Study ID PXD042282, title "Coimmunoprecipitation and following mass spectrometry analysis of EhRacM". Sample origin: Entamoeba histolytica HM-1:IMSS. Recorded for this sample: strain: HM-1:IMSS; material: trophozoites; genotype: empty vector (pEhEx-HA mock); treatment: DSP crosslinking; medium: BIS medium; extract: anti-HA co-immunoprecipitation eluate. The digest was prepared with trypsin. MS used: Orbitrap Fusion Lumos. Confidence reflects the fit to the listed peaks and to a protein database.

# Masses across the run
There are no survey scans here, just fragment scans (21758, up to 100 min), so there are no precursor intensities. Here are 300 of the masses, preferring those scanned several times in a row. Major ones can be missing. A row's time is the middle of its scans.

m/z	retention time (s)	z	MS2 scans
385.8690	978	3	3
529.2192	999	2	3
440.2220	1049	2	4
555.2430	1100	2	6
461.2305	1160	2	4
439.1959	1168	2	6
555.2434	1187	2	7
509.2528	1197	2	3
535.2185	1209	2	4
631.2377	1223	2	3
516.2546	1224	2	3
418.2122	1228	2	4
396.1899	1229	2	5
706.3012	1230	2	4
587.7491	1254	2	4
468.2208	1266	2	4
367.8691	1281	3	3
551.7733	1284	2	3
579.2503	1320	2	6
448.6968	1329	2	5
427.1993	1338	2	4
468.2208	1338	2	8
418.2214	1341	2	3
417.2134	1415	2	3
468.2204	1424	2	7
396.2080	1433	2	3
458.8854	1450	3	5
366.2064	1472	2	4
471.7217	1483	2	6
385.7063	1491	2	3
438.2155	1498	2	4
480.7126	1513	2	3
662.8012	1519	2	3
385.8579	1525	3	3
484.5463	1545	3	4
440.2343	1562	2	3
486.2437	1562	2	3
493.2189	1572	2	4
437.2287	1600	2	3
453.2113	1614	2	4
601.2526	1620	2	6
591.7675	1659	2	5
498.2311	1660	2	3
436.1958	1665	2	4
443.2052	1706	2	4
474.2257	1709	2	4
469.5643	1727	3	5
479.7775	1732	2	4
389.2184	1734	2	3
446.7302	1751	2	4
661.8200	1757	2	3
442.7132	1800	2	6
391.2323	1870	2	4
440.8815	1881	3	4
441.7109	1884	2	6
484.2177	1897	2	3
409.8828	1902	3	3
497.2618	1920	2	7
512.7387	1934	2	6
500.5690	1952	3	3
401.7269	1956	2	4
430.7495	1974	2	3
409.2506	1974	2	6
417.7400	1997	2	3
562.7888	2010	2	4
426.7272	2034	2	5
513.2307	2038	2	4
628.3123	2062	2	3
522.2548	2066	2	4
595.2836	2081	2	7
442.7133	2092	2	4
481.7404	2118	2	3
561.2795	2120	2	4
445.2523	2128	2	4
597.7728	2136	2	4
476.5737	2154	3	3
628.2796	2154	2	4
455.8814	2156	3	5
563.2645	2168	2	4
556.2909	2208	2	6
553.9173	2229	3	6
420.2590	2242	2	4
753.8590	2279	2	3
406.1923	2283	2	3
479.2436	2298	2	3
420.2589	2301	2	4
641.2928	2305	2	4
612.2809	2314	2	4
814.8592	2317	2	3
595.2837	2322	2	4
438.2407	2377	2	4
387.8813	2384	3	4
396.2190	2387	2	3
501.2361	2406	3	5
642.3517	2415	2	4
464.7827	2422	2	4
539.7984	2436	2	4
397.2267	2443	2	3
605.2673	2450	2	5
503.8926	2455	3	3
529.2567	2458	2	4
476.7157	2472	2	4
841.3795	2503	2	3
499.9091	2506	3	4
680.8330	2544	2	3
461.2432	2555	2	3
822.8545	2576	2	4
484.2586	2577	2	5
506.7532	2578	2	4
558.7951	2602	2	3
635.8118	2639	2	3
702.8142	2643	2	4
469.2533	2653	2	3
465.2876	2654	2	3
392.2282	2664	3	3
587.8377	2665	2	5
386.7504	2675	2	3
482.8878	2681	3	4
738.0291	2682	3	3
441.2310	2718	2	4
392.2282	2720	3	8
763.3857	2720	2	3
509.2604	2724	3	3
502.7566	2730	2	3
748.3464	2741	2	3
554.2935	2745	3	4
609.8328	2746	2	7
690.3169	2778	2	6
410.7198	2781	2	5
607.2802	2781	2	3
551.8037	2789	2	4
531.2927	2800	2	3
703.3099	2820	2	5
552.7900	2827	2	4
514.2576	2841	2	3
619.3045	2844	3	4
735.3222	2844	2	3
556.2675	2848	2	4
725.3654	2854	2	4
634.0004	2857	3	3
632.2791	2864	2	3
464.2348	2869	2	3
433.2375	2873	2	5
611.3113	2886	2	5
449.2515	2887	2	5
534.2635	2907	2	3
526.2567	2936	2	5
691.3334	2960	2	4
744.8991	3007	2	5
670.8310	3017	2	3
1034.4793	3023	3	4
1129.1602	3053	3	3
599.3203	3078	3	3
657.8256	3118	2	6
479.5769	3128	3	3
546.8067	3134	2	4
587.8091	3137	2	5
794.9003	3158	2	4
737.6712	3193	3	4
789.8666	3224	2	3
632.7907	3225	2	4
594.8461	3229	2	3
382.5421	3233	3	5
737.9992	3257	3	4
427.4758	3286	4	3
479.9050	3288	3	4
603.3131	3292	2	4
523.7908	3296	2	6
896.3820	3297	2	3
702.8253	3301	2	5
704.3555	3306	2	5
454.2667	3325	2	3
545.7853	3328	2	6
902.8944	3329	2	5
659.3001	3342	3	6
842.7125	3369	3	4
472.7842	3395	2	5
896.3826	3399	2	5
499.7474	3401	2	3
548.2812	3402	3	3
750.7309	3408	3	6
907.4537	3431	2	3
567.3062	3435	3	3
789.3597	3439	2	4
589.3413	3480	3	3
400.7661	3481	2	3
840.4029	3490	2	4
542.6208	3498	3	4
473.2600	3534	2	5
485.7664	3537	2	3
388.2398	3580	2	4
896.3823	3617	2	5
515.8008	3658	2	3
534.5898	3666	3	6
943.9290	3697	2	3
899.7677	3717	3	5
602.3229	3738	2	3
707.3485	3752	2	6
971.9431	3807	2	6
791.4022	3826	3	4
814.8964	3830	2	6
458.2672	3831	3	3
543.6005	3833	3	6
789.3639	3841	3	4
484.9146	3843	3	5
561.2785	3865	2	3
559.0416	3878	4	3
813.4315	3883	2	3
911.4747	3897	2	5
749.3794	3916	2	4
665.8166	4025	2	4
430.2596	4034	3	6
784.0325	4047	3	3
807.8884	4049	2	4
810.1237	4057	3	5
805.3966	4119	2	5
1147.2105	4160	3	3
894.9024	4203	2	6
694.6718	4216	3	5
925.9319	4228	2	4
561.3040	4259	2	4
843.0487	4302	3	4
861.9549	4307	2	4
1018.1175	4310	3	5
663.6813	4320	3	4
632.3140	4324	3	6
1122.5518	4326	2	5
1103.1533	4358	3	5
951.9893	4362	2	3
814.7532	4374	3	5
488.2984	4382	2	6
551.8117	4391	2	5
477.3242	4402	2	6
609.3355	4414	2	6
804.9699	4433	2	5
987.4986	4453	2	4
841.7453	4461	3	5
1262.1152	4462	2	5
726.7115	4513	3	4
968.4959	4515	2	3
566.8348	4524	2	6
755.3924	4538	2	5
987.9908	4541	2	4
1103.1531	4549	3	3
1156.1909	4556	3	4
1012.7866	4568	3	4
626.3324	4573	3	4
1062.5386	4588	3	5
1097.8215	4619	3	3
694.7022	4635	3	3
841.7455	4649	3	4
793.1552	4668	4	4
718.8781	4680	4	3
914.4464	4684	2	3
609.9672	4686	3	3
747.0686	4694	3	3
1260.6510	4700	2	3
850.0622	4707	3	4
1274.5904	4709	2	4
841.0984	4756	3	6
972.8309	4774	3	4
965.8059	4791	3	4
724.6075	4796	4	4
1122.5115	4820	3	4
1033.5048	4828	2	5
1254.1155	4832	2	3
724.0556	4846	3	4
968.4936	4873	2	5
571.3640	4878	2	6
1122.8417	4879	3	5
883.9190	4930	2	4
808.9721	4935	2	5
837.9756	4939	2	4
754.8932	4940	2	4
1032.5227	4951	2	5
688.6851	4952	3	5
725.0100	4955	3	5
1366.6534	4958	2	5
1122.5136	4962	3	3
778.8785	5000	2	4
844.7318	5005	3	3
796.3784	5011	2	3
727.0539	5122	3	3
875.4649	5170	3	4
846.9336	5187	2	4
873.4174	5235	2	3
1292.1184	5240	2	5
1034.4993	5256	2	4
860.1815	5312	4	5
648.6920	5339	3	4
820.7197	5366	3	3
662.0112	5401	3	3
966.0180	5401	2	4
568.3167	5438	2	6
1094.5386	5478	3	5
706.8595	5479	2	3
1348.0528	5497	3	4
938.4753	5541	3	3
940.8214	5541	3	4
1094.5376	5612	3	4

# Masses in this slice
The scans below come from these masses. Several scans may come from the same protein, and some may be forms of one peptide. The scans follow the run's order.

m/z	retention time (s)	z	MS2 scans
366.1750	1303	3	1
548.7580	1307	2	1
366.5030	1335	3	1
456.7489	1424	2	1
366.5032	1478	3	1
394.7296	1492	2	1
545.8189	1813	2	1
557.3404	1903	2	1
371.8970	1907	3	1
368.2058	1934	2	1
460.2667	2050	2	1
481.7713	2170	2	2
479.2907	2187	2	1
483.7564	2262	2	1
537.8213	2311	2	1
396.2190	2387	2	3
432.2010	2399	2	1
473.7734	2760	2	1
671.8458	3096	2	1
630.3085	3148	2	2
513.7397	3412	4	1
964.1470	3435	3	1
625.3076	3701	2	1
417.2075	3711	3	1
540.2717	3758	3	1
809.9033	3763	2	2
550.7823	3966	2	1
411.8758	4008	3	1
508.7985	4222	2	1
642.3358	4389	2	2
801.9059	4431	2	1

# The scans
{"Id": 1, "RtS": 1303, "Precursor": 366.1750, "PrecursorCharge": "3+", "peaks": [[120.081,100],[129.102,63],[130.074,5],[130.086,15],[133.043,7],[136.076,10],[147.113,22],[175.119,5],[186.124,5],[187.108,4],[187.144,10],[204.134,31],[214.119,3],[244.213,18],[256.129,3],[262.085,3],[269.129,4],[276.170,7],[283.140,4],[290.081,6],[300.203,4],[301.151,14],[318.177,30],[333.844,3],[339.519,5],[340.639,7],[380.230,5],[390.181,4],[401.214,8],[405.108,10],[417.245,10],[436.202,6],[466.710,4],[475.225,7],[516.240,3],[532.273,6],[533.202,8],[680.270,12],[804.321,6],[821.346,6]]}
Assignments: 147.113 = y1 +K, 204.134 = y2 +G, 318.177 = y3 +N, 417.245 = y4 +V, 532.273 = y5 +D, 821.346 = y7 +C(cam)E, 475.225 = y8^2 +K, 276.170 = b2 +FK, 436.202 = b3 +C(cam), 680.270 = b5 +ED, 340.639 = b5^2, 129.102 = y1-H2O, 130.086 = y1-NH3, 186.124 = y2-H2O, 187.108 = y2-NH3, 301.151 = y3-NH3, 804.321 = y7-NH3, 466.710 = y8-NH3^2, 130.074 = b2-NH3^2, 214.119 = internal-VN, 262.085 = internal-C(cam)E-CO, 290.081 = internal-C(cam)E, 405.108 = internal-C(cam)ED, 533.202 = internal-KC(cam)ED, 120.081 = Imm-F, 133.043 = Imm-C(cam)
ID: FKC(cam)EDVNGK
Estimated confidence: high, 99%
Protein: Small ribosomal subunit protein eS1 (EHI_065270, C4M609)

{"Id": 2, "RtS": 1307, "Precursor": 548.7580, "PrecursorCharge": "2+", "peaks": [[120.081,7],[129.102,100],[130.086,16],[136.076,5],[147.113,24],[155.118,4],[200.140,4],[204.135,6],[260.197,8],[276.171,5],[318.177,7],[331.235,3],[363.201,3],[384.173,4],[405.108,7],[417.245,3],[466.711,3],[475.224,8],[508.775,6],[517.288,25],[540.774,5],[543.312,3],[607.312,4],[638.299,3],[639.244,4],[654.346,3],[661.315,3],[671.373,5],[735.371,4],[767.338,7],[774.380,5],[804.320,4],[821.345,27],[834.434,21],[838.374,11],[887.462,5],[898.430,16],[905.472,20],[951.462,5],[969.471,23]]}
Same neutral mass as scan 1, at another charge and at about the same time. Shared peaks include that scan's b2, y1, y2, y3, y4, y7 and y8^2.
Assignments: 147.113 = y1 +K, 204.135 = y2 +G, 318.177 = y3 +N, 417.245 = y4 +V, 661.315 = y6 +ED, 821.345 = y7 +C(cam), 475.224 = y8^2 +K, 276.171 = b2 +FK, 129.102 = y1-H2O, 130.086 = y1-NH3, 804.320 = y7-NH3, 466.711 = y8-NH3^2, 405.108 = internal-C(cam)ED, 120.081 = Imm-F
ID: FKC(cam)EDVNGK
Estimated confidence: high, 99%
Protein: Small ribosomal subunit protein eS1 (EHI_065270, C4M609)
Another precursor seems to contribute: KAYQM(ox)EAIK (2+, m/z 549.29): 200.140 = b2, 260.197 = y2, 331.235 = y3, 363.201 = b3, 607.312 = y5, 638.299 = b5, 735.371 = y6, 767.338 = b6, 838.374 = b7, 898.430 = y7, 951.462 = b8, 969.471 = y8

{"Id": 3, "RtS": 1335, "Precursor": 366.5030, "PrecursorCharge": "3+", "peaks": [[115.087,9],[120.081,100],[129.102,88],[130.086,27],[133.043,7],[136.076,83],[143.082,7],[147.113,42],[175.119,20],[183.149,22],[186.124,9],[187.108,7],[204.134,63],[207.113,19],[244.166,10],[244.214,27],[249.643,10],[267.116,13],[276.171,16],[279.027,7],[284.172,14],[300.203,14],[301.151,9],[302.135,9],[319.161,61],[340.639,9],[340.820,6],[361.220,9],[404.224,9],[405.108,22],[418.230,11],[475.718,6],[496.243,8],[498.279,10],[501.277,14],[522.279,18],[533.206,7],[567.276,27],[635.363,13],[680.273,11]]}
Against scan 1, the neutral mass is about 0.98 Da heavier. Shared peaks include scan 1's b2, b5, b5^2, y1 and y2. Moved by the same mass, divided by the ion's charge: that scan's y3 to 319.161, y4 to 418.230, y8^2 to 475.718.
Assignments: 147.113 = y1 +K, 204.134 = y2 +G, 319.161 = y3 +N(deam), 418.230 = y4 +V, 475.718 = y8^2, 276.171 = b2 +FK, 680.273 = b5 +C(cam)ED, 340.639 = b5^2, 129.102 = y1-H2O, 130.086 = y1-NH3, 186.124 = y2-H2O, 187.108 = y2-NH3, 301.151 = y3-H2O, 302.135 = y3-NH3, 405.108 = internal-C(cam)ED, 533.206 = internal-KC(cam)ED, 120.081 = Imm-F, 133.043 = Imm-C(cam)
ID: FKC(cam)EDVN(deam)GK
Estimated confidence: high, 99%
Protein: Small ribosomal subunit protein eS1 (EHI_065270, C4M609)

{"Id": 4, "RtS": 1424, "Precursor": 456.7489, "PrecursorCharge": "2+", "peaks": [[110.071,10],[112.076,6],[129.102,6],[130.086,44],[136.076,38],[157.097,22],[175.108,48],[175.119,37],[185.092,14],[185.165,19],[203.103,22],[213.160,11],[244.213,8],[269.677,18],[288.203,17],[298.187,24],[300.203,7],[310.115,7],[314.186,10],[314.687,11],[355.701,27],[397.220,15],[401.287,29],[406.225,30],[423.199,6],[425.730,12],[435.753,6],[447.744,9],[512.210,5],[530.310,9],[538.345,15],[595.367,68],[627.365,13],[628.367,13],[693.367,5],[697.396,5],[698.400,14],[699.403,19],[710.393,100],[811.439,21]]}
Assignments: 175.119 = y1 +R, 288.203 = y2 +I, 401.287 = y3 +L, 538.345 = y4 +H, 269.677 = y4^2, 595.367 = y5 +G, 298.187 = y5^2, 710.393 = y6 +D, 355.701 = y6^2, 811.439 = y7 +T, 406.225 = y7^2, 203.103 = b2 +TT, 512.210 = b5 +DGH, 693.367 = y6-NH3, 397.220 = y7-H2O^2, 185.092 = b2-H2O, 175.108 = a2, 447.744 = precursor-H2O^2, 310.115 = internal-DGH, 423.199 = internal-DGHL, 110.071 = Imm-H
ID: TTDGHLIR
Estimated confidence: high, 99%
Protein: Small ribosomal subunit protein eS1 (EHI_065270, C4M609)

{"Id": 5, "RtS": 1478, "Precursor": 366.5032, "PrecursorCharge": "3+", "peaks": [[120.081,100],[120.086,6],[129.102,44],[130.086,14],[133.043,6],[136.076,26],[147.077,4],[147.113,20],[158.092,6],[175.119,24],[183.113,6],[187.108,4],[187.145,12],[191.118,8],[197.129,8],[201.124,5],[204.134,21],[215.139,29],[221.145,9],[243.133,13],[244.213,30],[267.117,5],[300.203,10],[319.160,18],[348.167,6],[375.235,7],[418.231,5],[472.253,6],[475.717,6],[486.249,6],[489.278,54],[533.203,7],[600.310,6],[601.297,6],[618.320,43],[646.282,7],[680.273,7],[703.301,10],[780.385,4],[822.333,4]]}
The same precursor as scan 3, but 2 min later. The peaks in common include scan 3's b5, y1, y2, y3, y4 and y8^2.
Assignments: 147.113 = y1 +K, 204.134 = y2 +G, 319.160 = y3 +N(deam), 418.231 = y4 +V, 822.333 = y7 +C(cam)ED, 475.717 = y8^2 +K, 680.273 = b5, 129.102 = y1-H2O, 130.086 = y1-NH3, 187.108 = y2-NH3, 533.203 = internal-KC(cam)ED, 120.081 = Imm-F, 133.043 = Imm-C(cam)
ID: FKC(cam)EDVN(deam)GK
Estimated confidence: high, 99%
Protein: Small ribosomal subunit protein eS1 (EHI_065270, C4M609)

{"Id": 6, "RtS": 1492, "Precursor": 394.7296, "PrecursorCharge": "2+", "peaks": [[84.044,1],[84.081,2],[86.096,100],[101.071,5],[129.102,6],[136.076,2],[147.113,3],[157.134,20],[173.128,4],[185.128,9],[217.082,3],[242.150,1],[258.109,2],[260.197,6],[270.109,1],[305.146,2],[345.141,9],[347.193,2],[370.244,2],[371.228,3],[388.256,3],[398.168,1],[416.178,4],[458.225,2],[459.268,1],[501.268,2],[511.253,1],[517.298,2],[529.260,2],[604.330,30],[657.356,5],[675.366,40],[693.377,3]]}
Assignments: 147.113 = y1 +K, 260.197 = y2 +L, 388.256 = y3 +Q, 517.298 = y4 +E, 604.330 = y5 +S, 675.366 = y6 +A, 185.128 = b2 +IA, 529.260 = b5 +SEQ, 129.102 = y1-H2O, 370.244 = y3-H2O, 371.228 = y3-NH3, 657.356 = y6-H2O, 511.253 = b5-H2O, 157.134 = a2, 501.268 = a5, 217.082 = internal-SE, 242.150 = internal-QL, 258.109 = internal-EQ, 345.141 = internal-SEQ, 416.178 = internal-ASEQ, 458.225 = internal-SEQL, 84.044 = Imm-E-H2O, 84.081 = Imm-K-NH3, 86.096 = Imm-L/I, 101.071 = Imm-Q
ID: IASEQLK
Estimated confidence: high, 99%
Protein: Small ribosomal subunit protein eS1 (EHI_065270, C4M609)

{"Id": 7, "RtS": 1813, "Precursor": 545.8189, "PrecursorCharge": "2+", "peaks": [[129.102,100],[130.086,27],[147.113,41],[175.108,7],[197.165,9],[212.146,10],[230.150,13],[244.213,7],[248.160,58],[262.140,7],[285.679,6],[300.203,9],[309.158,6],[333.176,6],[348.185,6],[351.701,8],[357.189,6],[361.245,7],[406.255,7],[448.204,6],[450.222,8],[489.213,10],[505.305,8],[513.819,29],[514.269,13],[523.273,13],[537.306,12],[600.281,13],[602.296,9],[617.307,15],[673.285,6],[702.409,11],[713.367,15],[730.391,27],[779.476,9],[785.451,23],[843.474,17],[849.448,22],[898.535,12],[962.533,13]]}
Assignments: 147.113 = y1 +K, 248.160 = y2 +T, 361.245 = y3 +I, 702.409 = y6 +NNL, 849.448 = y7 +M(ox), 962.533 = y8 +I, 617.307 = b5, 309.158 = b5^2, 730.391 = b6 +L, 843.474 = b7 +I, 129.102 = y1-H2O, 130.086 = y1-NH3, 230.150 = y2-H2O, 785.451 = y7-CH4SO, 898.535 = y8-CH4SO, 600.281 = b5-NH3, 713.367 = b6-NH3, 357.189 = b6-NH3^2, 779.476 = b7-CH4SO, 513.819 = precursor-CH4SO^2, 537.306 = precursor-NH3^2, 489.213 = internal-IM(ox)NN
ID: KIM(ox)NNLITK
Estimated confidence: high, 99%
Protein: Small ribosomal subunit protein eS1 (EHI_065270, C4M609)

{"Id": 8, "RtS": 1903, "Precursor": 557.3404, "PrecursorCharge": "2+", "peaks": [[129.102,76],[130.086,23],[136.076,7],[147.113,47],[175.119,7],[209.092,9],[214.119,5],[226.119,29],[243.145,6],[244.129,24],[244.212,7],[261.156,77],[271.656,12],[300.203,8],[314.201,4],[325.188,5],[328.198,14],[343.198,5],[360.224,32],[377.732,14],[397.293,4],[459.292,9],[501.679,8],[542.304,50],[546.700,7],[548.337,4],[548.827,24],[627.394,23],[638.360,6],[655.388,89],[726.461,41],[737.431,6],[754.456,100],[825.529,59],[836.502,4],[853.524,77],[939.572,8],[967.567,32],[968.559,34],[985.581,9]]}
Assignments: 147.113 = y1 +K, 261.156 = y2 +N, 360.224 = y3 +V, 459.292 = y4 +V, 542.304 = b5, 271.656 = b5^2, 655.388 = b6 +I, 328.198 = b6^2, 754.456 = b7 +V, 377.732 = b7^2, 853.524 = b8 +V, 967.567 = b9 +N, 129.102 = y1-H2O, 130.086 = y1-NH3, 243.145 = y2-H2O, 244.129 = y2-NH3, 343.198 = y3-NH3, 638.360 = b6-NH3, 737.431 = b7-NH3, 836.502 = b8-NH3, 627.394 = a6, 726.461 = a7, 825.529 = a8, 939.572 = a9, 548.337 = precursor-H2O^2, 548.827 = precursor-NH3^2, 214.119 = internal-VN
ID: RTVGQIVVNK
Estimated confidence: high, 99%
Protein: Small ribosomal subunit protein eS1 (EHI_065270, C4M609)

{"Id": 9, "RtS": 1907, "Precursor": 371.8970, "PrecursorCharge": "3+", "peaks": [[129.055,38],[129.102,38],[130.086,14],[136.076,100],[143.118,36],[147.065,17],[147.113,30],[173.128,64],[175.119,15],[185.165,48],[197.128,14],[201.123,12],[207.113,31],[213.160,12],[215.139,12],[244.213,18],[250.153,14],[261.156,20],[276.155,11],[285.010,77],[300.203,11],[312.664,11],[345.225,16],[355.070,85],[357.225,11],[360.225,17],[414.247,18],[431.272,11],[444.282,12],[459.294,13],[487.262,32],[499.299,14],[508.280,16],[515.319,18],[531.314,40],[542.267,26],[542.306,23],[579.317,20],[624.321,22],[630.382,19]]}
The same neutral mass as scan 8, at another charge and at about the same time. Recurring here: scan 8's b5, y1, y2, y3 and y4.
Assignments: 147.113 = y1 +K, 261.156 = y2 +N, 360.225 = y3 +V, 459.294 = y4 +V, 357.225 = b3 +RTV, 414.247 = b4 +G, 542.306 = b5 +Q, 129.102 = y1-H2O, 130.086 = y1-NH3
ID: RTVGQIVVNK
Estimated confidence: fairly high, 90%
Protein: Small ribosomal subunit protein eS1 (EHI_065270, C4M609)

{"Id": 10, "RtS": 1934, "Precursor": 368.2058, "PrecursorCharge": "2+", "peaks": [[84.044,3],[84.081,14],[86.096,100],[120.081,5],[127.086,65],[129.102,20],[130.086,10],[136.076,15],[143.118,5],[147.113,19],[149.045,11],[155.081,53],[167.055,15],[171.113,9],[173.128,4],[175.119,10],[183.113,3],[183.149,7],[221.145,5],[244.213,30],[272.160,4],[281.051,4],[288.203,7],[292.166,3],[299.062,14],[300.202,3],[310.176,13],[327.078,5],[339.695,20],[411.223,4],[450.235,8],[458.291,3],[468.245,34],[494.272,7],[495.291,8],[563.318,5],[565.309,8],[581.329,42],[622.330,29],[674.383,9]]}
Assignments: 147.113 = y1 +K, 310.176 = y2 +Y, 411.223 = y3 +T, 468.245 = y4 +G, 581.329 = y5 +L, 339.695 = y6^2 +P, 155.081 = b2 +GP, 129.102 = y1-H2O, 130.086 = y1-NH3, 292.166 = y2-H2O, 450.235 = y4-H2O, 563.318 = y5-H2O, 127.086 = a2, 143.118 = internal-LG-CO, 171.113 = internal-LG, 272.160 = internal-LGT, 84.081 = Imm-K-NH3, 86.096 = Imm-L/I, 136.076 = Imm-Y
ID: GPLGTYK
Estimated confidence: high, 99%
Protein: Wntless-like transmembrane domain-containing protein (EHI_049350, C4LUD7)

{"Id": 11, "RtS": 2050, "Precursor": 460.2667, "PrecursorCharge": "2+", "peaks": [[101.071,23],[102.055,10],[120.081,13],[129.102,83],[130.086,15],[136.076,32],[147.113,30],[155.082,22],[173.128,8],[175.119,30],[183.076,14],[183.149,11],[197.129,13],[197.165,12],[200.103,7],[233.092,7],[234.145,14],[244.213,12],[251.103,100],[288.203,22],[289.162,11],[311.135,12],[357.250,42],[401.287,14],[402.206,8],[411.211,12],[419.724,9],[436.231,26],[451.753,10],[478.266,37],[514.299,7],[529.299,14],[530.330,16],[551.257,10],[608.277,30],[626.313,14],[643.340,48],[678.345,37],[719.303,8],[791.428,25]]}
Assignments: 147.113 = y1 +K, 234.145 = y2 +S, 478.266 = y4 +PF, 678.345 = y6 +AE, 791.428 = y7 +I, 129.102 = y1-H2O, 130.086 = y1-NH3, 451.753 = precursor-NH3^2, 102.055 = Imm-E, 120.081 = Imm-F
ID: KIAEPFSK
Estimated confidence: high, 99%
Protein: Small ribosomal subunit protein eS1 (EHI_065270, C4M609)

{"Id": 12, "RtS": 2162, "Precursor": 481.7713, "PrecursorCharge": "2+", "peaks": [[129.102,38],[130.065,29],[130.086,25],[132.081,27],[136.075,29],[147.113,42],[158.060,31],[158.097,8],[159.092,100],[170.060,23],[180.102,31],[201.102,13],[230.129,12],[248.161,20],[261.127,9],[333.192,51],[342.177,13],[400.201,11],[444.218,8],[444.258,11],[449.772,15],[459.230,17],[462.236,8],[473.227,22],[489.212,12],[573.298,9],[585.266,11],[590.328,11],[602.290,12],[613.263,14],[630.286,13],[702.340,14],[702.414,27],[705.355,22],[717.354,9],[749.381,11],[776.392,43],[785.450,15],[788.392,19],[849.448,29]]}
Compared with scan 7, this peptide measures about 128.10 Da lighter. Shared peaks include that scan's y1, y2, y6 and y7. Shifted by that mass: scan 7's b5 to 489.212 (b4 here), b6 to 602.290 (b5 here).
Assignments: 147.113 = y1 +K, 248.161 = y2 +T, 702.414 = y6, 849.448 = y7 +M(ox), 261.127 = b2 +IM(ox), 489.212 = b4 +NN, 602.290 = b5 +L, 129.102 = y1-H2O, 130.086 = y1-NH3, 785.450 = y7-CH4SO, 585.266 = b5-NH3, 449.772 = precursor-CH4SO^2, 342.177 = internal-NNL
ID: IM(ox)NNLITK
Estimated confidence: high, 99%
Protein: Small ribosomal subunit protein eS1 (EHI_065270, C4M609)
Another precursor seems to contribute: WADKEWK (2+, m/z 481.74): 333.192 = y2, 462.236 = y3, 590.328 = y4, 630.286 = b5, 705.355 = y5, 776.392 = y6

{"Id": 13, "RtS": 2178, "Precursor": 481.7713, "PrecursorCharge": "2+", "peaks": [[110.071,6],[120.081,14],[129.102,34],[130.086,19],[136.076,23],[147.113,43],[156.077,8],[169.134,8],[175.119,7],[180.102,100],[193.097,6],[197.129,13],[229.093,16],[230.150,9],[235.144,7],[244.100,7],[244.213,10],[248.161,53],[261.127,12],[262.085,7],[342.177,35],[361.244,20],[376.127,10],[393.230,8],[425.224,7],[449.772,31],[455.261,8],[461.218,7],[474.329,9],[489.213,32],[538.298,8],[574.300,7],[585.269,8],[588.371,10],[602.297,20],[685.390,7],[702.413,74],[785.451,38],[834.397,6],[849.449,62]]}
Same precursor as scan 12 and at about the same time. The peaks in common include scan 12's b2, b4, b5, y1, y2, y6 and y7.
Assignments: 147.113 = y1 +K, 248.161 = y2 +T, 361.244 = y3 +I, 474.329 = y4 +L, 588.371 = y5 +N, 702.413 = y6 +N, 849.449 = y7 +M(ox), 425.224 = y7^2, 261.127 = b2 +IM(ox), 489.213 = b4 +NN, 602.297 = b5 +L, 129.102 = y1-H2O, 130.086 = y1-NH3, 230.150 = y2-H2O, 685.390 = y6-NH3, 785.451 = y7-CH4SO, 393.230 = y7-CH4SO^2, 197.129 = b2-CH4SO, 538.298 = b5-CH4SO, 585.269 = b5-NH3, 461.218 = a4, 574.300 = a5, 449.772 = precursor-CH4SO^2, 229.093 = internal-NN, 262.085 = internal-M(ox)N, 342.177 = internal-NNL, 376.127 = internal-M(ox)NN, 455.261 = internal-NNLI
ID: IM(ox)NNLITK
Estimated confidence: high, 99%
Protein: Small ribosomal subunit protein eS1 (EHI_065270, C4M609)

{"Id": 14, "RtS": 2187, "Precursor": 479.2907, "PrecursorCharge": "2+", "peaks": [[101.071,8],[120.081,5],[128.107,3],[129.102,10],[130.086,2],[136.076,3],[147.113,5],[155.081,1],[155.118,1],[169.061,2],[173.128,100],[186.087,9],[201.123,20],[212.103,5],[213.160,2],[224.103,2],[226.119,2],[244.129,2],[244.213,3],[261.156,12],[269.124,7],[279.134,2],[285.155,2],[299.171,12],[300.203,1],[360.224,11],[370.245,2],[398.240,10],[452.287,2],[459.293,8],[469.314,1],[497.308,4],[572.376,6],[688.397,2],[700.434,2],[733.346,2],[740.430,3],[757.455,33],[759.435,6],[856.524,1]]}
Against scan 8, this peptide measures about 156.10 Da lighter. The peaks in common include that scan's y1, y2, y3 and y4.
Assignments: 147.113 = y1 +K, 261.156 = y2 +N, 360.224 = y3 +V, 459.293 = y4 +V, 572.376 = y5 +I, 700.434 = y6 +Q, 757.455 = y7 +G, 856.524 = y8 +V, 201.123 = b2 +TV, 129.102 = y1-H2O, 130.086 = y1-NH3, 244.129 = y2-NH3, 740.430 = y7-NH3, 173.128 = a2, 186.087 = internal-GQ, 213.160 = internal-IV, 285.155 = internal-VGQ, 299.171 = internal-GQI, 398.240 = internal-VGQI, 101.071 = Imm-Q
ID: TVGQIVVNK
Estimated confidence: high, 99%
Protein: Small ribosomal subunit protein eS1 (EHI_065270, C4M609)

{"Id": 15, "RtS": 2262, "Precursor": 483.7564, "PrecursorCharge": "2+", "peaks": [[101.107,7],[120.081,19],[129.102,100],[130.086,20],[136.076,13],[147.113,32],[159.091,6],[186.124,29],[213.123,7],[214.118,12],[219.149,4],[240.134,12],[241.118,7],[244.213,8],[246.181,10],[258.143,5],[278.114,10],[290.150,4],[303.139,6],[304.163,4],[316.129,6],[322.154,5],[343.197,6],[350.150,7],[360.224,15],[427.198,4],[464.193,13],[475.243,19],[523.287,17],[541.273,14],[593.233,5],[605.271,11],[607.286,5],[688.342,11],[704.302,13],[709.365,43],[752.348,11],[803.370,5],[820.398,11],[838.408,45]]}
Assignments: 147.113 = y1 +K, 246.181 = y2 +V, 360.224 = y3 +N, 523.287 = y4 +Y, 709.365 = y5 +W, 838.408 = y6 +E, 258.143 = b2 +KE, 607.286 = b4 +WY, 820.398 = b6 +NV, 129.102 = y1-H2O, 130.086 = y1-NH3, 343.197 = y3-NH3, 240.134 = b2-H2O, 241.118 = b2-NH3, 427.198 = b3-NH3, 704.302 = b5-NH3, 803.370 = b6-NH3, 101.107 = a1, 475.243 = precursor-NH3^2, 186.124 = internal-NV-CO, 214.118 = internal-NV, 278.114 = internal-YN, 316.129 = internal-EW, 322.154 = internal-WY-CO, 350.150 = internal-WY, 464.193 = internal-WYN, 593.233 = internal-EWYN, 136.076 = Imm-Y, 159.091 = Imm-W
ID: KEWYNVK
Estimated confidence: high, 99%
Protein: Small ribosomal subunit protein eS1 (EHI_065270, C4M609)

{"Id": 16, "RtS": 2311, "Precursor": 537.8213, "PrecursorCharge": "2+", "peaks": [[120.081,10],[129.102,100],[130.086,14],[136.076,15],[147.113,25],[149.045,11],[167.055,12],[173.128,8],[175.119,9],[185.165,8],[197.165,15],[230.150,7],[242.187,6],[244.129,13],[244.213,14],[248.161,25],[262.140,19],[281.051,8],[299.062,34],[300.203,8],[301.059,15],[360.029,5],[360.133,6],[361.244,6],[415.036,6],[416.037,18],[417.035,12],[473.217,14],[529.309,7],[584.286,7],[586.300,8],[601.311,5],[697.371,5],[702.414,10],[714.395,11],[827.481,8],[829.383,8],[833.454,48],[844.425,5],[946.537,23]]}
Against scan 7, the neutral mass is about 16.00 Da lighter. Shared peaks include scan 7's y1, y2, y3 and y6. Shifted by that mass: scan 7's b5 to 601.311, b6 to 714.395, b7 to 827.481, y7 to 833.454, y8 to 946.537.
Assignments: 147.113 = y1 +K, 248.161 = y2 +T, 361.244 = y3 +I, 702.414 = y6 +NNL, 833.454 = y7 +M, 946.537 = y8 +I, 242.187 = b2 +KI, 601.311 = b5 +MNN, 714.395 = b6 +L, 827.481 = b7 +I, 129.102 = y1-H2O, 130.086 = y1-NH3, 230.150 = y2-H2O, 584.286 = b5-NH3, 697.371 = b6-NH3, 529.309 = precursor-NH3^2, 360.133 = internal-MNN, 473.217 = internal-IMNN
ID: KIMNNLITK
Estimated confidence: high, 99%
Protein: Small ribosomal subunit protein eS1 (EHI_065270, C4M609)

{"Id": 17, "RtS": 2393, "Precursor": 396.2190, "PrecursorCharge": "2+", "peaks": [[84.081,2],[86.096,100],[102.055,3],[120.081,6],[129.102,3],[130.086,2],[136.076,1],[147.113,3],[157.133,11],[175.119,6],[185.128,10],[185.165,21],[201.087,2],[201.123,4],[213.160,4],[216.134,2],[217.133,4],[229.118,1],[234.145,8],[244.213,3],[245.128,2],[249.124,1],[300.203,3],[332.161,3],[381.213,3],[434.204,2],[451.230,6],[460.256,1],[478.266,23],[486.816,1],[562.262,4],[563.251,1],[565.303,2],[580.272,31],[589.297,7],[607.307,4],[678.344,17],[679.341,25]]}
Against scan 11, the neutral mass is about 128.10 Da lighter. Recurring here: that scan's y1, y2, y4 and y6.
Assignments: 147.113 = y1 +K, 234.145 = y2 +S, 381.213 = y3 +F, 478.266 = y4 +P, 607.307 = y5 +E, 678.344 = y6 +A, 185.128 = b2 +IA, 129.102 = y1-H2O, 130.086 = y1-NH3, 216.134 = y2-H2O, 460.256 = y4-H2O, 589.297 = y5-H2O, 157.133 = a2, 201.087 = internal-AE, 217.133 = internal-PF-CO, 245.128 = internal-PF, 332.161 = internal-PFS, 84.081 = Imm-K-NH3, 86.096 = Imm-L/I, 102.055 = Imm-E, 120.081 = Imm-F
ID: IAEPFSK
Estimated confidence: high, 99%
Protein: Small ribosomal subunit protein eS1 (EHI_065270, C4M609)

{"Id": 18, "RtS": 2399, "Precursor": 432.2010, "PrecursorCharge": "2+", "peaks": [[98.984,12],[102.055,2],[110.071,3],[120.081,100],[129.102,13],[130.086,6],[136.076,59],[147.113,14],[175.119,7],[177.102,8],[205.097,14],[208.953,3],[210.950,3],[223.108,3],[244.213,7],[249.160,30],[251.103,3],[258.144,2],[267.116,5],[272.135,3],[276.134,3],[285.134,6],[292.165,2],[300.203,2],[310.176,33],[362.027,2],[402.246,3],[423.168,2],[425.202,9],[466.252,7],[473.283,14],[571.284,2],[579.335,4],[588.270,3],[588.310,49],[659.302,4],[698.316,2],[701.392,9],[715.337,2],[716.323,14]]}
Assignments: 147.113 = y1 +K, 310.176 = y2 +Y, 425.202 = y3 +N(deam), 588.270 = y4 +Y, 659.302 = y5 +A, 716.323 = y6 +G, 205.097 = b2 +FG, 276.134 = b3 +A, 129.102 = y1-H2O, 130.086 = y1-NH3, 292.165 = y2-H2O, 177.102 = a2, 120.081 = Imm-F, 136.076 = Imm-Y
ID: FGAYN(deam)YK
Estimated confidence: high, 99%
Protein: Small ribosomal subunit protein eS1 (EHI_065270, C4M609)

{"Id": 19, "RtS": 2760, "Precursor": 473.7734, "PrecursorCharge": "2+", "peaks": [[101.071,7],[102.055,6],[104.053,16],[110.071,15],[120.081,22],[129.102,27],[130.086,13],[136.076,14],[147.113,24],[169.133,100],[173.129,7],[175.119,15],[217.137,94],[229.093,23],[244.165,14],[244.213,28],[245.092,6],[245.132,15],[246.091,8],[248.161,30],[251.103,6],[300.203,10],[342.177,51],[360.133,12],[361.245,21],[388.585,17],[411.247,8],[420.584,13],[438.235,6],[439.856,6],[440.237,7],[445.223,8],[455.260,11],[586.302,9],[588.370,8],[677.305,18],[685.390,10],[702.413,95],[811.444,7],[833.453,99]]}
Relative to scan 12, this peptide measures about 16.00 Da lighter. The peaks in common include that scan's y1, y2 and y6. Moved by the same mass: that scan's b2 to 245.132, b5 to 586.302, y7 to 833.453.
Assignments: 147.113 = y1 +K, 248.161 = y2 +T, 361.245 = y3 +I, 588.370 = y5 +NL, 702.413 = y6 +N, 833.453 = y7 +M, 245.132 = b2 +IM, 586.302 = b5 +NNL, 129.102 = y1-H2O, 130.086 = y1-NH3, 685.390 = y6-NH3, 217.137 = a2, 229.093 = internal-NN, 246.091 = internal-MN, 342.177 = internal-NNL, 360.133 = internal-MNN, 455.260 = internal-NNLI, 104.053 = Imm-M
ID: IMNNLITK
Estimated confidence: high, 99%
Protein: Small ribosomal subunit protein eS1 (EHI_065270, C4M609)

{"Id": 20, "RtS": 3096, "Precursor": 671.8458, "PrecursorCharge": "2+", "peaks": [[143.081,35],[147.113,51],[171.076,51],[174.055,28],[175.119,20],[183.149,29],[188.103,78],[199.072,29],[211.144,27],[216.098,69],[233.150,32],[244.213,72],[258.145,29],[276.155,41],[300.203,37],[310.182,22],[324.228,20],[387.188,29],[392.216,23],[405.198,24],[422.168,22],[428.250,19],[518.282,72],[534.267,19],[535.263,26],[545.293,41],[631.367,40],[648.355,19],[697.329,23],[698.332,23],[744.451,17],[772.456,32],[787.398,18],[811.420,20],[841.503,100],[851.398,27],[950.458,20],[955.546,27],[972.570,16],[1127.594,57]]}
Assignments: 147.113 = y1 +K, 276.155 = y2 +E, 405.198 = y3 +E, 518.282 = y4 +I, 631.367 = y5 +I, 744.451 = y6 +L, 841.503 = y7 +P, 955.546 = y8 +N, 1127.594 = y10 +GD, 216.098 = b2 +NT, 258.145 = y2-H2O, 387.188 = y3-H2O, 199.072 = b2-NH3, 188.103 = a2, 183.149 = internal-PL-CO, 211.144 = internal-PL, 324.228 = internal-PLI
ID: NTGDNPLIIEEK
Estimated confidence: high, 99%
Protein: Wntless-like transmembrane domain-containing protein (EHI_049350, C4LUD7)

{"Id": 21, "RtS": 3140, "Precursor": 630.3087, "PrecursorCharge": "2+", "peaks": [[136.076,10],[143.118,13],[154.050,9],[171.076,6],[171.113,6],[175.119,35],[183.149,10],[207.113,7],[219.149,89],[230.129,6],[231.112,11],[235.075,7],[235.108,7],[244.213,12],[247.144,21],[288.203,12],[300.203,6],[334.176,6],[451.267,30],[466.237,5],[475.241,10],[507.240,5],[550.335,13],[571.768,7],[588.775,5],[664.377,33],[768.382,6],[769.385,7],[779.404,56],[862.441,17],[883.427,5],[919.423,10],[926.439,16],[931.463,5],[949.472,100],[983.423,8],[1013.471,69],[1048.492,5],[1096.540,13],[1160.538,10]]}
Assignments: 175.119 = y1 +R, 288.203 = y2 +I, 451.267 = y3 +Y, 550.335 = y4 +V, 664.377 = y5 +N, 779.404 = y6 +D, 926.439 = y7 +M(ox), 1013.471 = y8 +S, 507.240 = y8^2, 1160.538 = y9 +F, 247.144 = b2 +VF, 334.176 = b3 +S, 862.441 = y7-CH4SO, 949.472 = y8-CH4SO, 475.241 = y8-CH4SO^2, 1096.540 = y9-CH4SO, 571.768 = y9-H2O^2, 219.149 = a2, 207.113 = internal-FS-CO, 235.075 = internal-SM(ox), 235.108 = internal-FS, 136.076 = Imm-Y
ID: VFSM(ox)DNVYIR
Estimated confidence: high, 99%
Protein: Small ribosomal subunit protein eS1 (EHI_065270, C4M609)

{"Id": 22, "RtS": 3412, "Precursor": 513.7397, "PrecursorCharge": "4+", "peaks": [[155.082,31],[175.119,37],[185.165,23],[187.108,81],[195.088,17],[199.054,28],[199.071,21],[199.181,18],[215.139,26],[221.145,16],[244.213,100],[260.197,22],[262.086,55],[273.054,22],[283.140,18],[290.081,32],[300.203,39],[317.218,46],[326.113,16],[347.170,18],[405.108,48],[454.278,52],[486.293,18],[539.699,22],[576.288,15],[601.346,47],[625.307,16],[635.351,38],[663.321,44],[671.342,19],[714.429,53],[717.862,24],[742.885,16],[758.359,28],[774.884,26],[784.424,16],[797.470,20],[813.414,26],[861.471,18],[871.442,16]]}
Assignments: 260.197 = y2 +LK, 317.218 = y3 +G, 454.278 = y4 +H, 601.346 = y5 +F, 714.429 = y6 +I, 861.471 = y7 +M(ox), 625.307 = y10^2 +DC(cam)L, 717.862 = y12^2 +GK, 774.884 = y13^2 +N, 290.081 = b2 +C(cam)E, 405.108 = b3 +D, 539.699 = b9^2, 797.470 = y7-CH4SO, 742.885 = y13-CH4SO^2, 262.086 = a2
ID: C(cam)EDVNGKDC(cam)LM(ox)IFHGLK
Estimated confidence: high, 99%
Protein: Small ribosomal subunit protein eS1 (EHI_065270, C4M609)

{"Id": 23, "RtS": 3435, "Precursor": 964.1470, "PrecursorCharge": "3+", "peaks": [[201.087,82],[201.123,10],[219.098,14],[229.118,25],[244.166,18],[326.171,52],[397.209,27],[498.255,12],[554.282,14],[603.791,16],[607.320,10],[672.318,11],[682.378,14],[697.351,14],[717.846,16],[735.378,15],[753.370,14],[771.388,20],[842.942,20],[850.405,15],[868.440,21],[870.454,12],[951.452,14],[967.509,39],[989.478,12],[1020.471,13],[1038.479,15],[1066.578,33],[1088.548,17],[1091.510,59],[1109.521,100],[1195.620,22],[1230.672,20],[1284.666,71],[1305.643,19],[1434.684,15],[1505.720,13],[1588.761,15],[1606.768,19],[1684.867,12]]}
Assignments: 219.098 = y2 +EA, 989.478 = y9, 1088.548 = y10 +V, 1284.666 = y12 +PV, 1684.867 = y16, 842.942 = y16^2, 607.320 = b5, 735.378 = b6 +Q, 850.405 = b7 +D, 951.452 = b8 +T, 1038.479 = b9 +S, 1109.521 = b10 +A, 603.791 = b11^2 +P, 1305.643 = b12 +V, 1434.684 = b13 +E, 717.846 = b13^2, 1505.720 = b14 +A, 753.370 = b14^2, 1606.768 = b15 +T, 201.087 = y2-H2O, 1020.471 = b9-H2O, 1091.510 = b10-H2O, 1588.761 = b15-H2O, 201.123 = internal-LD-CO, 229.118 = internal-LD, 326.171 = internal-PVE, 397.209 = internal-APVE, 498.255 = internal-PVEAT, 554.282 = internal-PVVEE, 682.378 = internal-PVVEEK
ID: LLDQHQDTSAPVEATPVVEEKGEVVEA
Estimated confidence: high, 98%
Protein: a variant or close relative of Small ribosomal subunit protein eS1 (EHI_065270, C4M609)

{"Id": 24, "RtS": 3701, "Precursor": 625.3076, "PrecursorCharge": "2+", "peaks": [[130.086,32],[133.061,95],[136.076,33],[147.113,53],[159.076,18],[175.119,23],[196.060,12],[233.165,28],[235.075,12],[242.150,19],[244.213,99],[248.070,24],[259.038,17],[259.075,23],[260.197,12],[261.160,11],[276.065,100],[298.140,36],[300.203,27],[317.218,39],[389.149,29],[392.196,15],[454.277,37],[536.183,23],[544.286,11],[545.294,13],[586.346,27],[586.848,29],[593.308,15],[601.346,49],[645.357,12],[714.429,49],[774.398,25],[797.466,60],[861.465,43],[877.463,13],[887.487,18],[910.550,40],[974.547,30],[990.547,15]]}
Compared with scan 22, this peptide measures about 802.33 Da lighter. Recurring here: scan 22's y2, y3, y4, y5, y6 and y7.
Assignments: 147.113 = y1 +K, 260.197 = y2 +L, 317.218 = y3 +G, 454.277 = y4 +H, 601.346 = y5 +F, 714.429 = y6 +I, 861.465 = y7 +M(ox), 974.547 = y8 +L, 276.065 = b2 +DC(cam), 389.149 = b3 +L, 536.183 = b4 +M(ox), 130.086 = y1-NH3, 797.466 = y7-CH4SO, 910.550 = y8-CH4SO, 248.070 = a2, 593.308 = precursor-CH4SO^2, 233.165 = internal-IF-CO, 261.160 = internal-IF
ID: DC(cam)LM(ox)IFHGLK
Estimated confidence: high, 99%
Protein: Small ribosomal subunit protein eS1 (EHI_065270, C4M609)

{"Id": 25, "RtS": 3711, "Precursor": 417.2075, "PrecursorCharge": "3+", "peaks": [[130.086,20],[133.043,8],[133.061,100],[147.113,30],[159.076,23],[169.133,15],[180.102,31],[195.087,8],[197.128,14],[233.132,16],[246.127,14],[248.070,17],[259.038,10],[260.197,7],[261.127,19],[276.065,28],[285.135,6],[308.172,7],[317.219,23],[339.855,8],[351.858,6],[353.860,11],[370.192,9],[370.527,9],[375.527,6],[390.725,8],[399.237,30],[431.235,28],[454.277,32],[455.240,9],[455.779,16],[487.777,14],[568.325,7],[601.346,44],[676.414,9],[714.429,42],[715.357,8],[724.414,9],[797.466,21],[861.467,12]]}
Same neutral mass as scan 24, in a different charge state and at about the same time. Recurring here: scan 24's b2, y1, y2, y3, y4, y5, y6 and y7.
Assignments: 147.113 = y1 +K, 260.197 = y2 +L, 317.219 = y3 +G, 454.277 = y4 +H, 601.346 = y5 +F, 714.429 = y6 +I, 861.467 = y7 +M(ox), 431.235 = y7^2, 487.777 = y8^2 +L, 276.065 = b2 +DC(cam), 130.086 = y1-NH3, 797.466 = y7-CH4SO, 399.237 = y7-CH4SO^2, 455.779 = y8-CH4SO^2, 248.070 = a2, 195.087 = internal-HG, 233.132 = internal-LM(ox)-CO, 261.127 = internal-LM(ox), 285.135 = internal-FH, 308.172 = internal-HGL, 455.240 = internal-IFHG, 133.043 = Imm-C(cam)
ID: DC(cam)LM(ox)IFHGLK
Estimated confidence: high, 99%
Protein: Small ribosomal subunit protein eS1 (EHI_065270, C4M609)

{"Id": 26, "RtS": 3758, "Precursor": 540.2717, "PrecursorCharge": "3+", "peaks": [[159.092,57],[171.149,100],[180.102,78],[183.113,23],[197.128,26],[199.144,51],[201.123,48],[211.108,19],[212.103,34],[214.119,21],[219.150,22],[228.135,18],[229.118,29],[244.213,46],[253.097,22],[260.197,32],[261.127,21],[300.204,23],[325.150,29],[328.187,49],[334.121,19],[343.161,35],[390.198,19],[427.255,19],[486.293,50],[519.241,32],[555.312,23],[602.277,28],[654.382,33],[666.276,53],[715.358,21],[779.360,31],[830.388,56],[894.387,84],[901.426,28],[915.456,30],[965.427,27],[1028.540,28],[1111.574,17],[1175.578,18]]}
Assignments: 390.198 = y3 +NEK, 519.241 = y4 +E, 666.276 = y5 +M(ox), 779.360 = y6 +L, 894.387 = y7 +D, 965.427 = y8 +A, 199.144 = b2 +VV, 328.187 = b3 +E, 427.255 = b4 +V, 654.382 = b6 +NL, 602.277 = y5-CH4SO, 715.358 = y6-CH4SO, 830.388 = y7-CH4SO, 901.426 = y8-CH4SO, 171.149 = a2, 325.150 = internal-EVN-H2O, 343.161 = internal-EVN
ID: VVEVNLADLM(ox)ENEK
Estimated confidence: high, 99%
Protein: Small ribosomal subunit protein eS1 (EHI_065270, C4M609)
Another precursor seems to contribute: IM(ox)WM(ox)LYEHPELK (3+, m/z 541.26): 260.197 = y2, 261.127 = b2, 486.293 = y4, 915.456 = y7, 1028.540 = y8, 1175.578 = y9

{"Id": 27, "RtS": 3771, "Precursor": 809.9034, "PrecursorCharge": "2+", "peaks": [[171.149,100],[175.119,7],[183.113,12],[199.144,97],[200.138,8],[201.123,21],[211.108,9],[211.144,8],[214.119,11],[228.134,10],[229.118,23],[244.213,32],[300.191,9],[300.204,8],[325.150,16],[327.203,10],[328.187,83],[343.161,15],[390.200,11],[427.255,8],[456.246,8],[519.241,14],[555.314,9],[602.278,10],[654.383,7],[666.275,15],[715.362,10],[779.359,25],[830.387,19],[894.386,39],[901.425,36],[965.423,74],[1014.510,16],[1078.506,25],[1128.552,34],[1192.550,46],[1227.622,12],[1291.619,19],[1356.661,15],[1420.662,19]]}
The same neutral mass as scan 26, in a different charge state and at about the same time. The peaks in common include that scan's b4, b6, y3, y4, y5, y6, y7 and y8.
Assignments: 390.200 = y3 +NEK, 519.241 = y4 +E, 666.275 = y5 +M(ox), 779.359 = y6 +L, 894.386 = y7 +D, 965.423 = y8 +A, 1078.506 = y9 +L, 1192.550 = y10 +N, 1291.619 = y11 +V, 1420.662 = y12 +E, 199.144 = b2 +VV, 328.187 = b3 +E, 427.255 = b4 +V, 654.383 = b6 +NL, 602.278 = y5-CH4SO, 715.362 = y6-CH4SO, 830.387 = y7-CH4SO, 901.425 = y8-CH4SO, 1014.510 = y9-CH4SO, 1128.552 = y10-CH4SO, 1227.622 = y11-CH4SO, 1356.661 = y12-CH4SO, 171.149 = a2, 300.191 = a3, 200.138 = internal-NL-CO, 201.123 = internal-VE-CO, 211.108 = internal-VE-H2O, 214.119 = internal-VN, 228.134 = internal-NL, 229.118 = internal-VE, 325.150 = internal-EVN-H2O, 327.203 = internal-VNL, 343.161 = internal-EVN, 456.246 = internal-EVNL
ID: VVEVNLADLM(ox)ENEK
Estimated confidence: high, 99%
Protein: Small ribosomal subunit protein eS1 (EHI_065270, C4M609)

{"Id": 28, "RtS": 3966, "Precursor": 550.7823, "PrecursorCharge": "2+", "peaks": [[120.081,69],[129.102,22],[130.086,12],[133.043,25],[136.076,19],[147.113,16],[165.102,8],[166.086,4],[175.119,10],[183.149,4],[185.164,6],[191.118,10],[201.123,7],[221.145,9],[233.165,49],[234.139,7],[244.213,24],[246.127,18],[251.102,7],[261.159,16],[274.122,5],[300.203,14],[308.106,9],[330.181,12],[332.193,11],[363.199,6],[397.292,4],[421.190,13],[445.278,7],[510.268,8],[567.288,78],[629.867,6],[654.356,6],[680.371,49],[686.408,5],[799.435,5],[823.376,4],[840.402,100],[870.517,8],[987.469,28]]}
Assignments: 175.119 = y1 +R, 363.199 = y3 +TS, 510.268 = y4 +F, 567.288 = y5 +G, 680.371 = y6 +I, 840.402 = y7 +C(cam), 987.469 = y8 +F, 261.159 = b2 +IF, 421.190 = b3 +C(cam), 823.376 = y7-NH3, 233.165 = a2, 246.127 = internal-C(cam)I-CO, 274.122 = internal-C(cam)I, 308.106 = internal-FC(cam), 120.081 = Imm-F, 133.043 = Imm-C(cam)
ID: IFC(cam)IGFTSR
Estimated confidence: high, 99%
Protein: Small ribosomal subunit protein eS1 (EHI_065270, C4M609)

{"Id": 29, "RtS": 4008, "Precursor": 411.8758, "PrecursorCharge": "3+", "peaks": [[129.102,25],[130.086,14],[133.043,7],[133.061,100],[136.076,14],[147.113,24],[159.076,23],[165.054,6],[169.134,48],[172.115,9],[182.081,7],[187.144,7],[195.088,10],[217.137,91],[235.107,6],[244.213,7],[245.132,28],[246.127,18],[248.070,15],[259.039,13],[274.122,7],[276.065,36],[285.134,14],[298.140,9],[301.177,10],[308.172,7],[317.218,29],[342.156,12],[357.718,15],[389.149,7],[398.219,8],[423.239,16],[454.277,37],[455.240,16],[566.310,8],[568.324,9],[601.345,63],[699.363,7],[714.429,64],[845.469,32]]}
Relative to scan 24, the neutral mass is about 16.00 Da lighter. Shared peaks include scan 24's b2, b3, y1, y3, y4, y5 and y6. Shifted by that mass: that scan's y7 to 845.469.
Assignments: 147.113 = y1 +K, 317.218 = y3 +GL, 454.277 = y4 +H, 601.345 = y5 +F, 301.177 = y5^2, 714.429 = y6 +I, 357.718 = y6^2, 845.469 = y7 +M, 423.239 = y7^2, 276.065 = b2 +DC(cam), 389.149 = b3 +L, 129.102 = y1-H2O, 130.086 = y1-NH3, 248.070 = a2, 195.088 = internal-HG, 217.137 = internal-LM-CO, 245.132 = internal-LM, 246.127 = internal-C(cam)L-CO, 274.122 = internal-C(cam)L, 285.134 = internal-FH, 308.172 = internal-HGL, 342.156 = internal-FHG, 398.219 = internal-IFH, 455.240 = internal-IFHG, 133.043 = Imm-C(cam)
ID: DC(cam)LMIFHGLK
Estimated confidence: high, 99%
Protein: Small ribosomal subunit protein eS1 (EHI_065270, C4M609)

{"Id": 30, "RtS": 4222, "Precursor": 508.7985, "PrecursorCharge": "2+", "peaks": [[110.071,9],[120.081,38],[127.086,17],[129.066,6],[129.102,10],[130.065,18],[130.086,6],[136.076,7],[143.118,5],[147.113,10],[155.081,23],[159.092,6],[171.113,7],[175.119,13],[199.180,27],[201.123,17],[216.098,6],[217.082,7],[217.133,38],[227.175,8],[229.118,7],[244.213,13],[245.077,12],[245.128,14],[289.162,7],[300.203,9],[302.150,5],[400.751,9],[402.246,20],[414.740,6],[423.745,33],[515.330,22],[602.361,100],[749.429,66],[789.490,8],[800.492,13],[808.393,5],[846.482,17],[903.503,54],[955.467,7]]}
Assignments: 175.119 = y1 +R, 289.162 = y2 +N, 402.246 = y3 +L, 515.330 = y4 +I, 602.361 = y5 +S, 749.429 = y6 +F, 846.482 = y7 +P, 423.745 = y7^2, 903.503 = y8 +G, 171.113 = b2 +IG, 414.740 = y7-H2O^2, 143.118 = a2, 127.086 = internal-GP-CO, 155.081 = internal-GP, 199.180 = internal-IL-CO, 201.123 = internal-SI, 217.133 = internal-PF-CO, 227.175 = internal-IL, 245.128 = internal-PF, 302.150 = internal-GPF, 120.081 = Imm-F
ID: IGPFSILNR
Estimated confidence: high, 99%
Protein: Wntless-like transmembrane domain-containing protein (EHI_049350, C4LUD7)

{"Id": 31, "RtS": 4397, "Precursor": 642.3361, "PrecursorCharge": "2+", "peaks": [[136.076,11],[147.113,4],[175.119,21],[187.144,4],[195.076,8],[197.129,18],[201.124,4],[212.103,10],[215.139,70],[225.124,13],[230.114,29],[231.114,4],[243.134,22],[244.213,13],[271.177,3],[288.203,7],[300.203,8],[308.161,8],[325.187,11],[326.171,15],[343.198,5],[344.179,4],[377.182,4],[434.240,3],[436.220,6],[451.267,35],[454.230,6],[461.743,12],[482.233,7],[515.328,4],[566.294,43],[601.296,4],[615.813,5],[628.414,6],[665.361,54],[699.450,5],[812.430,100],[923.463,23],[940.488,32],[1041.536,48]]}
Assignments: 175.119 = y1 +R, 288.203 = y2 +L, 451.267 = y3 +Y, 566.294 = y4 +D, 665.361 = y5 +V, 812.430 = y6 +F, 940.488 = y7 +Q, 1041.536 = y8 +T, 243.134 = b2 +EL, 344.179 = b3 +T, 271.177 = y2-NH3, 434.240 = y3-NH3, 923.463 = y7-NH3, 461.743 = y7-H2O^2, 225.124 = b2-H2O, 326.171 = b3-H2O, 454.230 = b4-H2O, 601.296 = b5-H2O, 215.139 = a2, 212.103 = internal-TQ-H2O, 230.114 = internal-TQ, 325.187 = internal-LTQ-H2O, 343.198 = internal-LTQ, 377.182 = internal-TQF, 136.076 = Imm-Y
ID: ELTQFVDYLR
Estimated confidence: high, 99%
Protein: Small ribosomal subunit protein eS1 (EHI_065270, C4M609)

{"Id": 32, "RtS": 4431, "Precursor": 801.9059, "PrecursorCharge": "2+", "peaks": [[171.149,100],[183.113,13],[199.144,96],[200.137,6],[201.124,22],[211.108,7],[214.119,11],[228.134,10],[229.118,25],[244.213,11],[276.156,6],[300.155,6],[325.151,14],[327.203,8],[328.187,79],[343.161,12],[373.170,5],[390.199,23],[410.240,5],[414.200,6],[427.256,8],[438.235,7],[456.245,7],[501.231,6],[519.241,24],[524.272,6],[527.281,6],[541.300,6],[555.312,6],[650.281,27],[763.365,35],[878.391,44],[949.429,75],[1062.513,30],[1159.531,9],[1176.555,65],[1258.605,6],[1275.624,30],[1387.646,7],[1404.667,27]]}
Compared with scan 27, the neutral mass is about 16.00 Da lighter. Shared peaks include that scan's b2, b3, b4, y3 and y4. Moved by the same mass: that scan's y5 to 650.281, y6 to 763.365, y7 to 878.391, y8 to 949.429, y9 to 1062.513.
Assignments: 276.156 = y2 +EK, 390.199 = y3 +N, 519.241 = y4 +E, 650.281 = y5 +M, 763.365 = y6 +L, 878.391 = y7 +D, 949.429 = y8 +A, 1062.513 = y9 +L, 1176.555 = y10 +N, 1275.624 = y11 +V, 1404.667 = y12 +E, 199.144 = b2 +VV, 328.187 = b3 +E, 427.256 = b4 +V, 541.300 = b5 +N, 373.170 = y3-NH3, 501.231 = y4-H2O, 1159.531 = y10-NH3, 1258.605 = y11-NH3, 1387.646 = y12-NH3, 524.272 = b5-NH3, 171.149 = a2, 200.137 = internal-NL-CO, 201.124 = internal-VE-CO, 211.108 = internal-VE-H2O, 214.119 = internal-VN, 228.134 = internal-NL, 229.118 = internal-VE, 300.155 = internal-LAD, 325.151 = internal-EVN-H2O, 327.203 = internal-VNL, 343.161 = internal-EVN, 414.200 = internal-NLAD, 456.245 = internal-EVNL
ID: VVEVNLADLMENEK
Estimated confidence: high, 99%
Protein: Small ribosomal subunit protein eS1 (EHI_065270, C4M609)

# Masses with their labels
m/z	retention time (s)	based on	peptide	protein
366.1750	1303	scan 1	FKC(cam)EDVNGK	Small ribosomal subunit protein eS1 (C4M609)
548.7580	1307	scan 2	FKC(cam)EDVNGK	Small ribosomal subunit protein eS1 (C4M609)
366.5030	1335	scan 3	FKC(cam)EDVN(deam)GK	Small ribosomal subunit protein eS1 (C4M609)
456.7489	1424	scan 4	TTDGHLIR	Small ribosomal subunit protein eS1 (C4M609)
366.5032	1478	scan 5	FKC(cam)EDVN(deam)GK	Small ribosomal subunit protein eS1 (C4M609)
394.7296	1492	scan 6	IASEQLK	Small ribosomal subunit protein eS1 (C4M609)
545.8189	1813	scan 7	KIM(ox)NNLITK	Small ribosomal subunit protein eS1 (C4M609)
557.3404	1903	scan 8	RTVGQIVVNK	Small ribosomal subunit protein eS1 (C4M609)
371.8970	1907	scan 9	RTVGQIVVNK	Small ribosomal subunit protein eS1 (C4M609)
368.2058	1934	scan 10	GPLGTYK	Wntless-like transmembrane domain-containing protein (C4LUD7)
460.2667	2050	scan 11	KIAEPFSK	Small ribosomal subunit protein eS1 (C4M609)
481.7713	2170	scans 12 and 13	IM(ox)NNLITK	Small ribosomal subunit protein eS1 (C4M609)
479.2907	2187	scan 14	TVGQIVVNK	Small ribosomal subunit protein eS1 (C4M609)
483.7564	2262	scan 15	KEWYNVK	Small ribosomal subunit protein eS1 (C4M609)
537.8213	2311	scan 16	KIMNNLITK	Small ribosomal subunit protein eS1 (C4M609)
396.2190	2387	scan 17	IAEPFSK	Small ribosomal subunit protein eS1 (C4M609)
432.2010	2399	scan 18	FGAYN(deam)YK	Small ribosomal subunit protein eS1 (C4M609)
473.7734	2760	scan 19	IMNNLITK	Small ribosomal subunit protein eS1 (C4M609)
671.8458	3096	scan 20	NTGDNPLIIEEK	Wntless-like transmembrane domain-containing protein (C4LUD7)
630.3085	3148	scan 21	VFSM(ox)DNVYIR	Small ribosomal subunit protein eS1 (C4M609)
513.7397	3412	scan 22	C(cam)EDVNGKDC(cam)LM(ox)IFHGLK	Small ribosomal subunit protein eS1 (C4M609)
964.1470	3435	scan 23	LLDQHQDTSAPVEATPVVEEKGEVVEA	a variant or close relative of Small ribosomal subunit protein eS1 (C4M609)
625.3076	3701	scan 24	DC(cam)LM(ox)IFHGLK	Small ribosomal subunit protein eS1 (C4M609)
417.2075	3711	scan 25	DC(cam)LM(ox)IFHGLK	Small ribosomal subunit protein eS1 (C4M609)
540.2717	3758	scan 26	VVEVNLADLM(ox)ENEK	Small ribosomal subunit protein eS1 (C4M609)
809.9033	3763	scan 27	VVEVNLADLM(ox)ENEK	Small ribosomal subunit protein eS1 (C4M609)
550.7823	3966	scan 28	IFC(cam)IGFTSR	Small ribosomal subunit protein eS1 (C4M609)
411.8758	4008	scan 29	DC(cam)LMIFHGLK	Small ribosomal subunit protein eS1 (C4M609)
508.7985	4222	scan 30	IGPFSILNR	Wntless-like transmembrane domain-containing protein (C4LUD7)
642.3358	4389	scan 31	ELTQFVDYLR	Small ribosomal subunit protein eS1 (C4M609)
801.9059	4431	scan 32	VVEVNLADLMENEK	Small ribosomal subunit protein eS1 (C4M609)

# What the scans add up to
- Scans 1, 2, 3, 4, 5, 6, 7, 8, 9, 11, 12, 13, 14, 15, 16, 17, 18, 19, 21, 22, 23, 24, 25, 26, 27, 28, 29, 31 and 32: 18 peptides of Small ribosomal subunit protein eS1 (EHI_065270, C4M609) or of its close relatives.
- Scans 10, 20 and 30: 3 peptides of Wntless-like transmembrane domain-containing protein (EHI_049350, C4LUD7). These scans cover residues 108-123 and 156-167 of its 538 residues.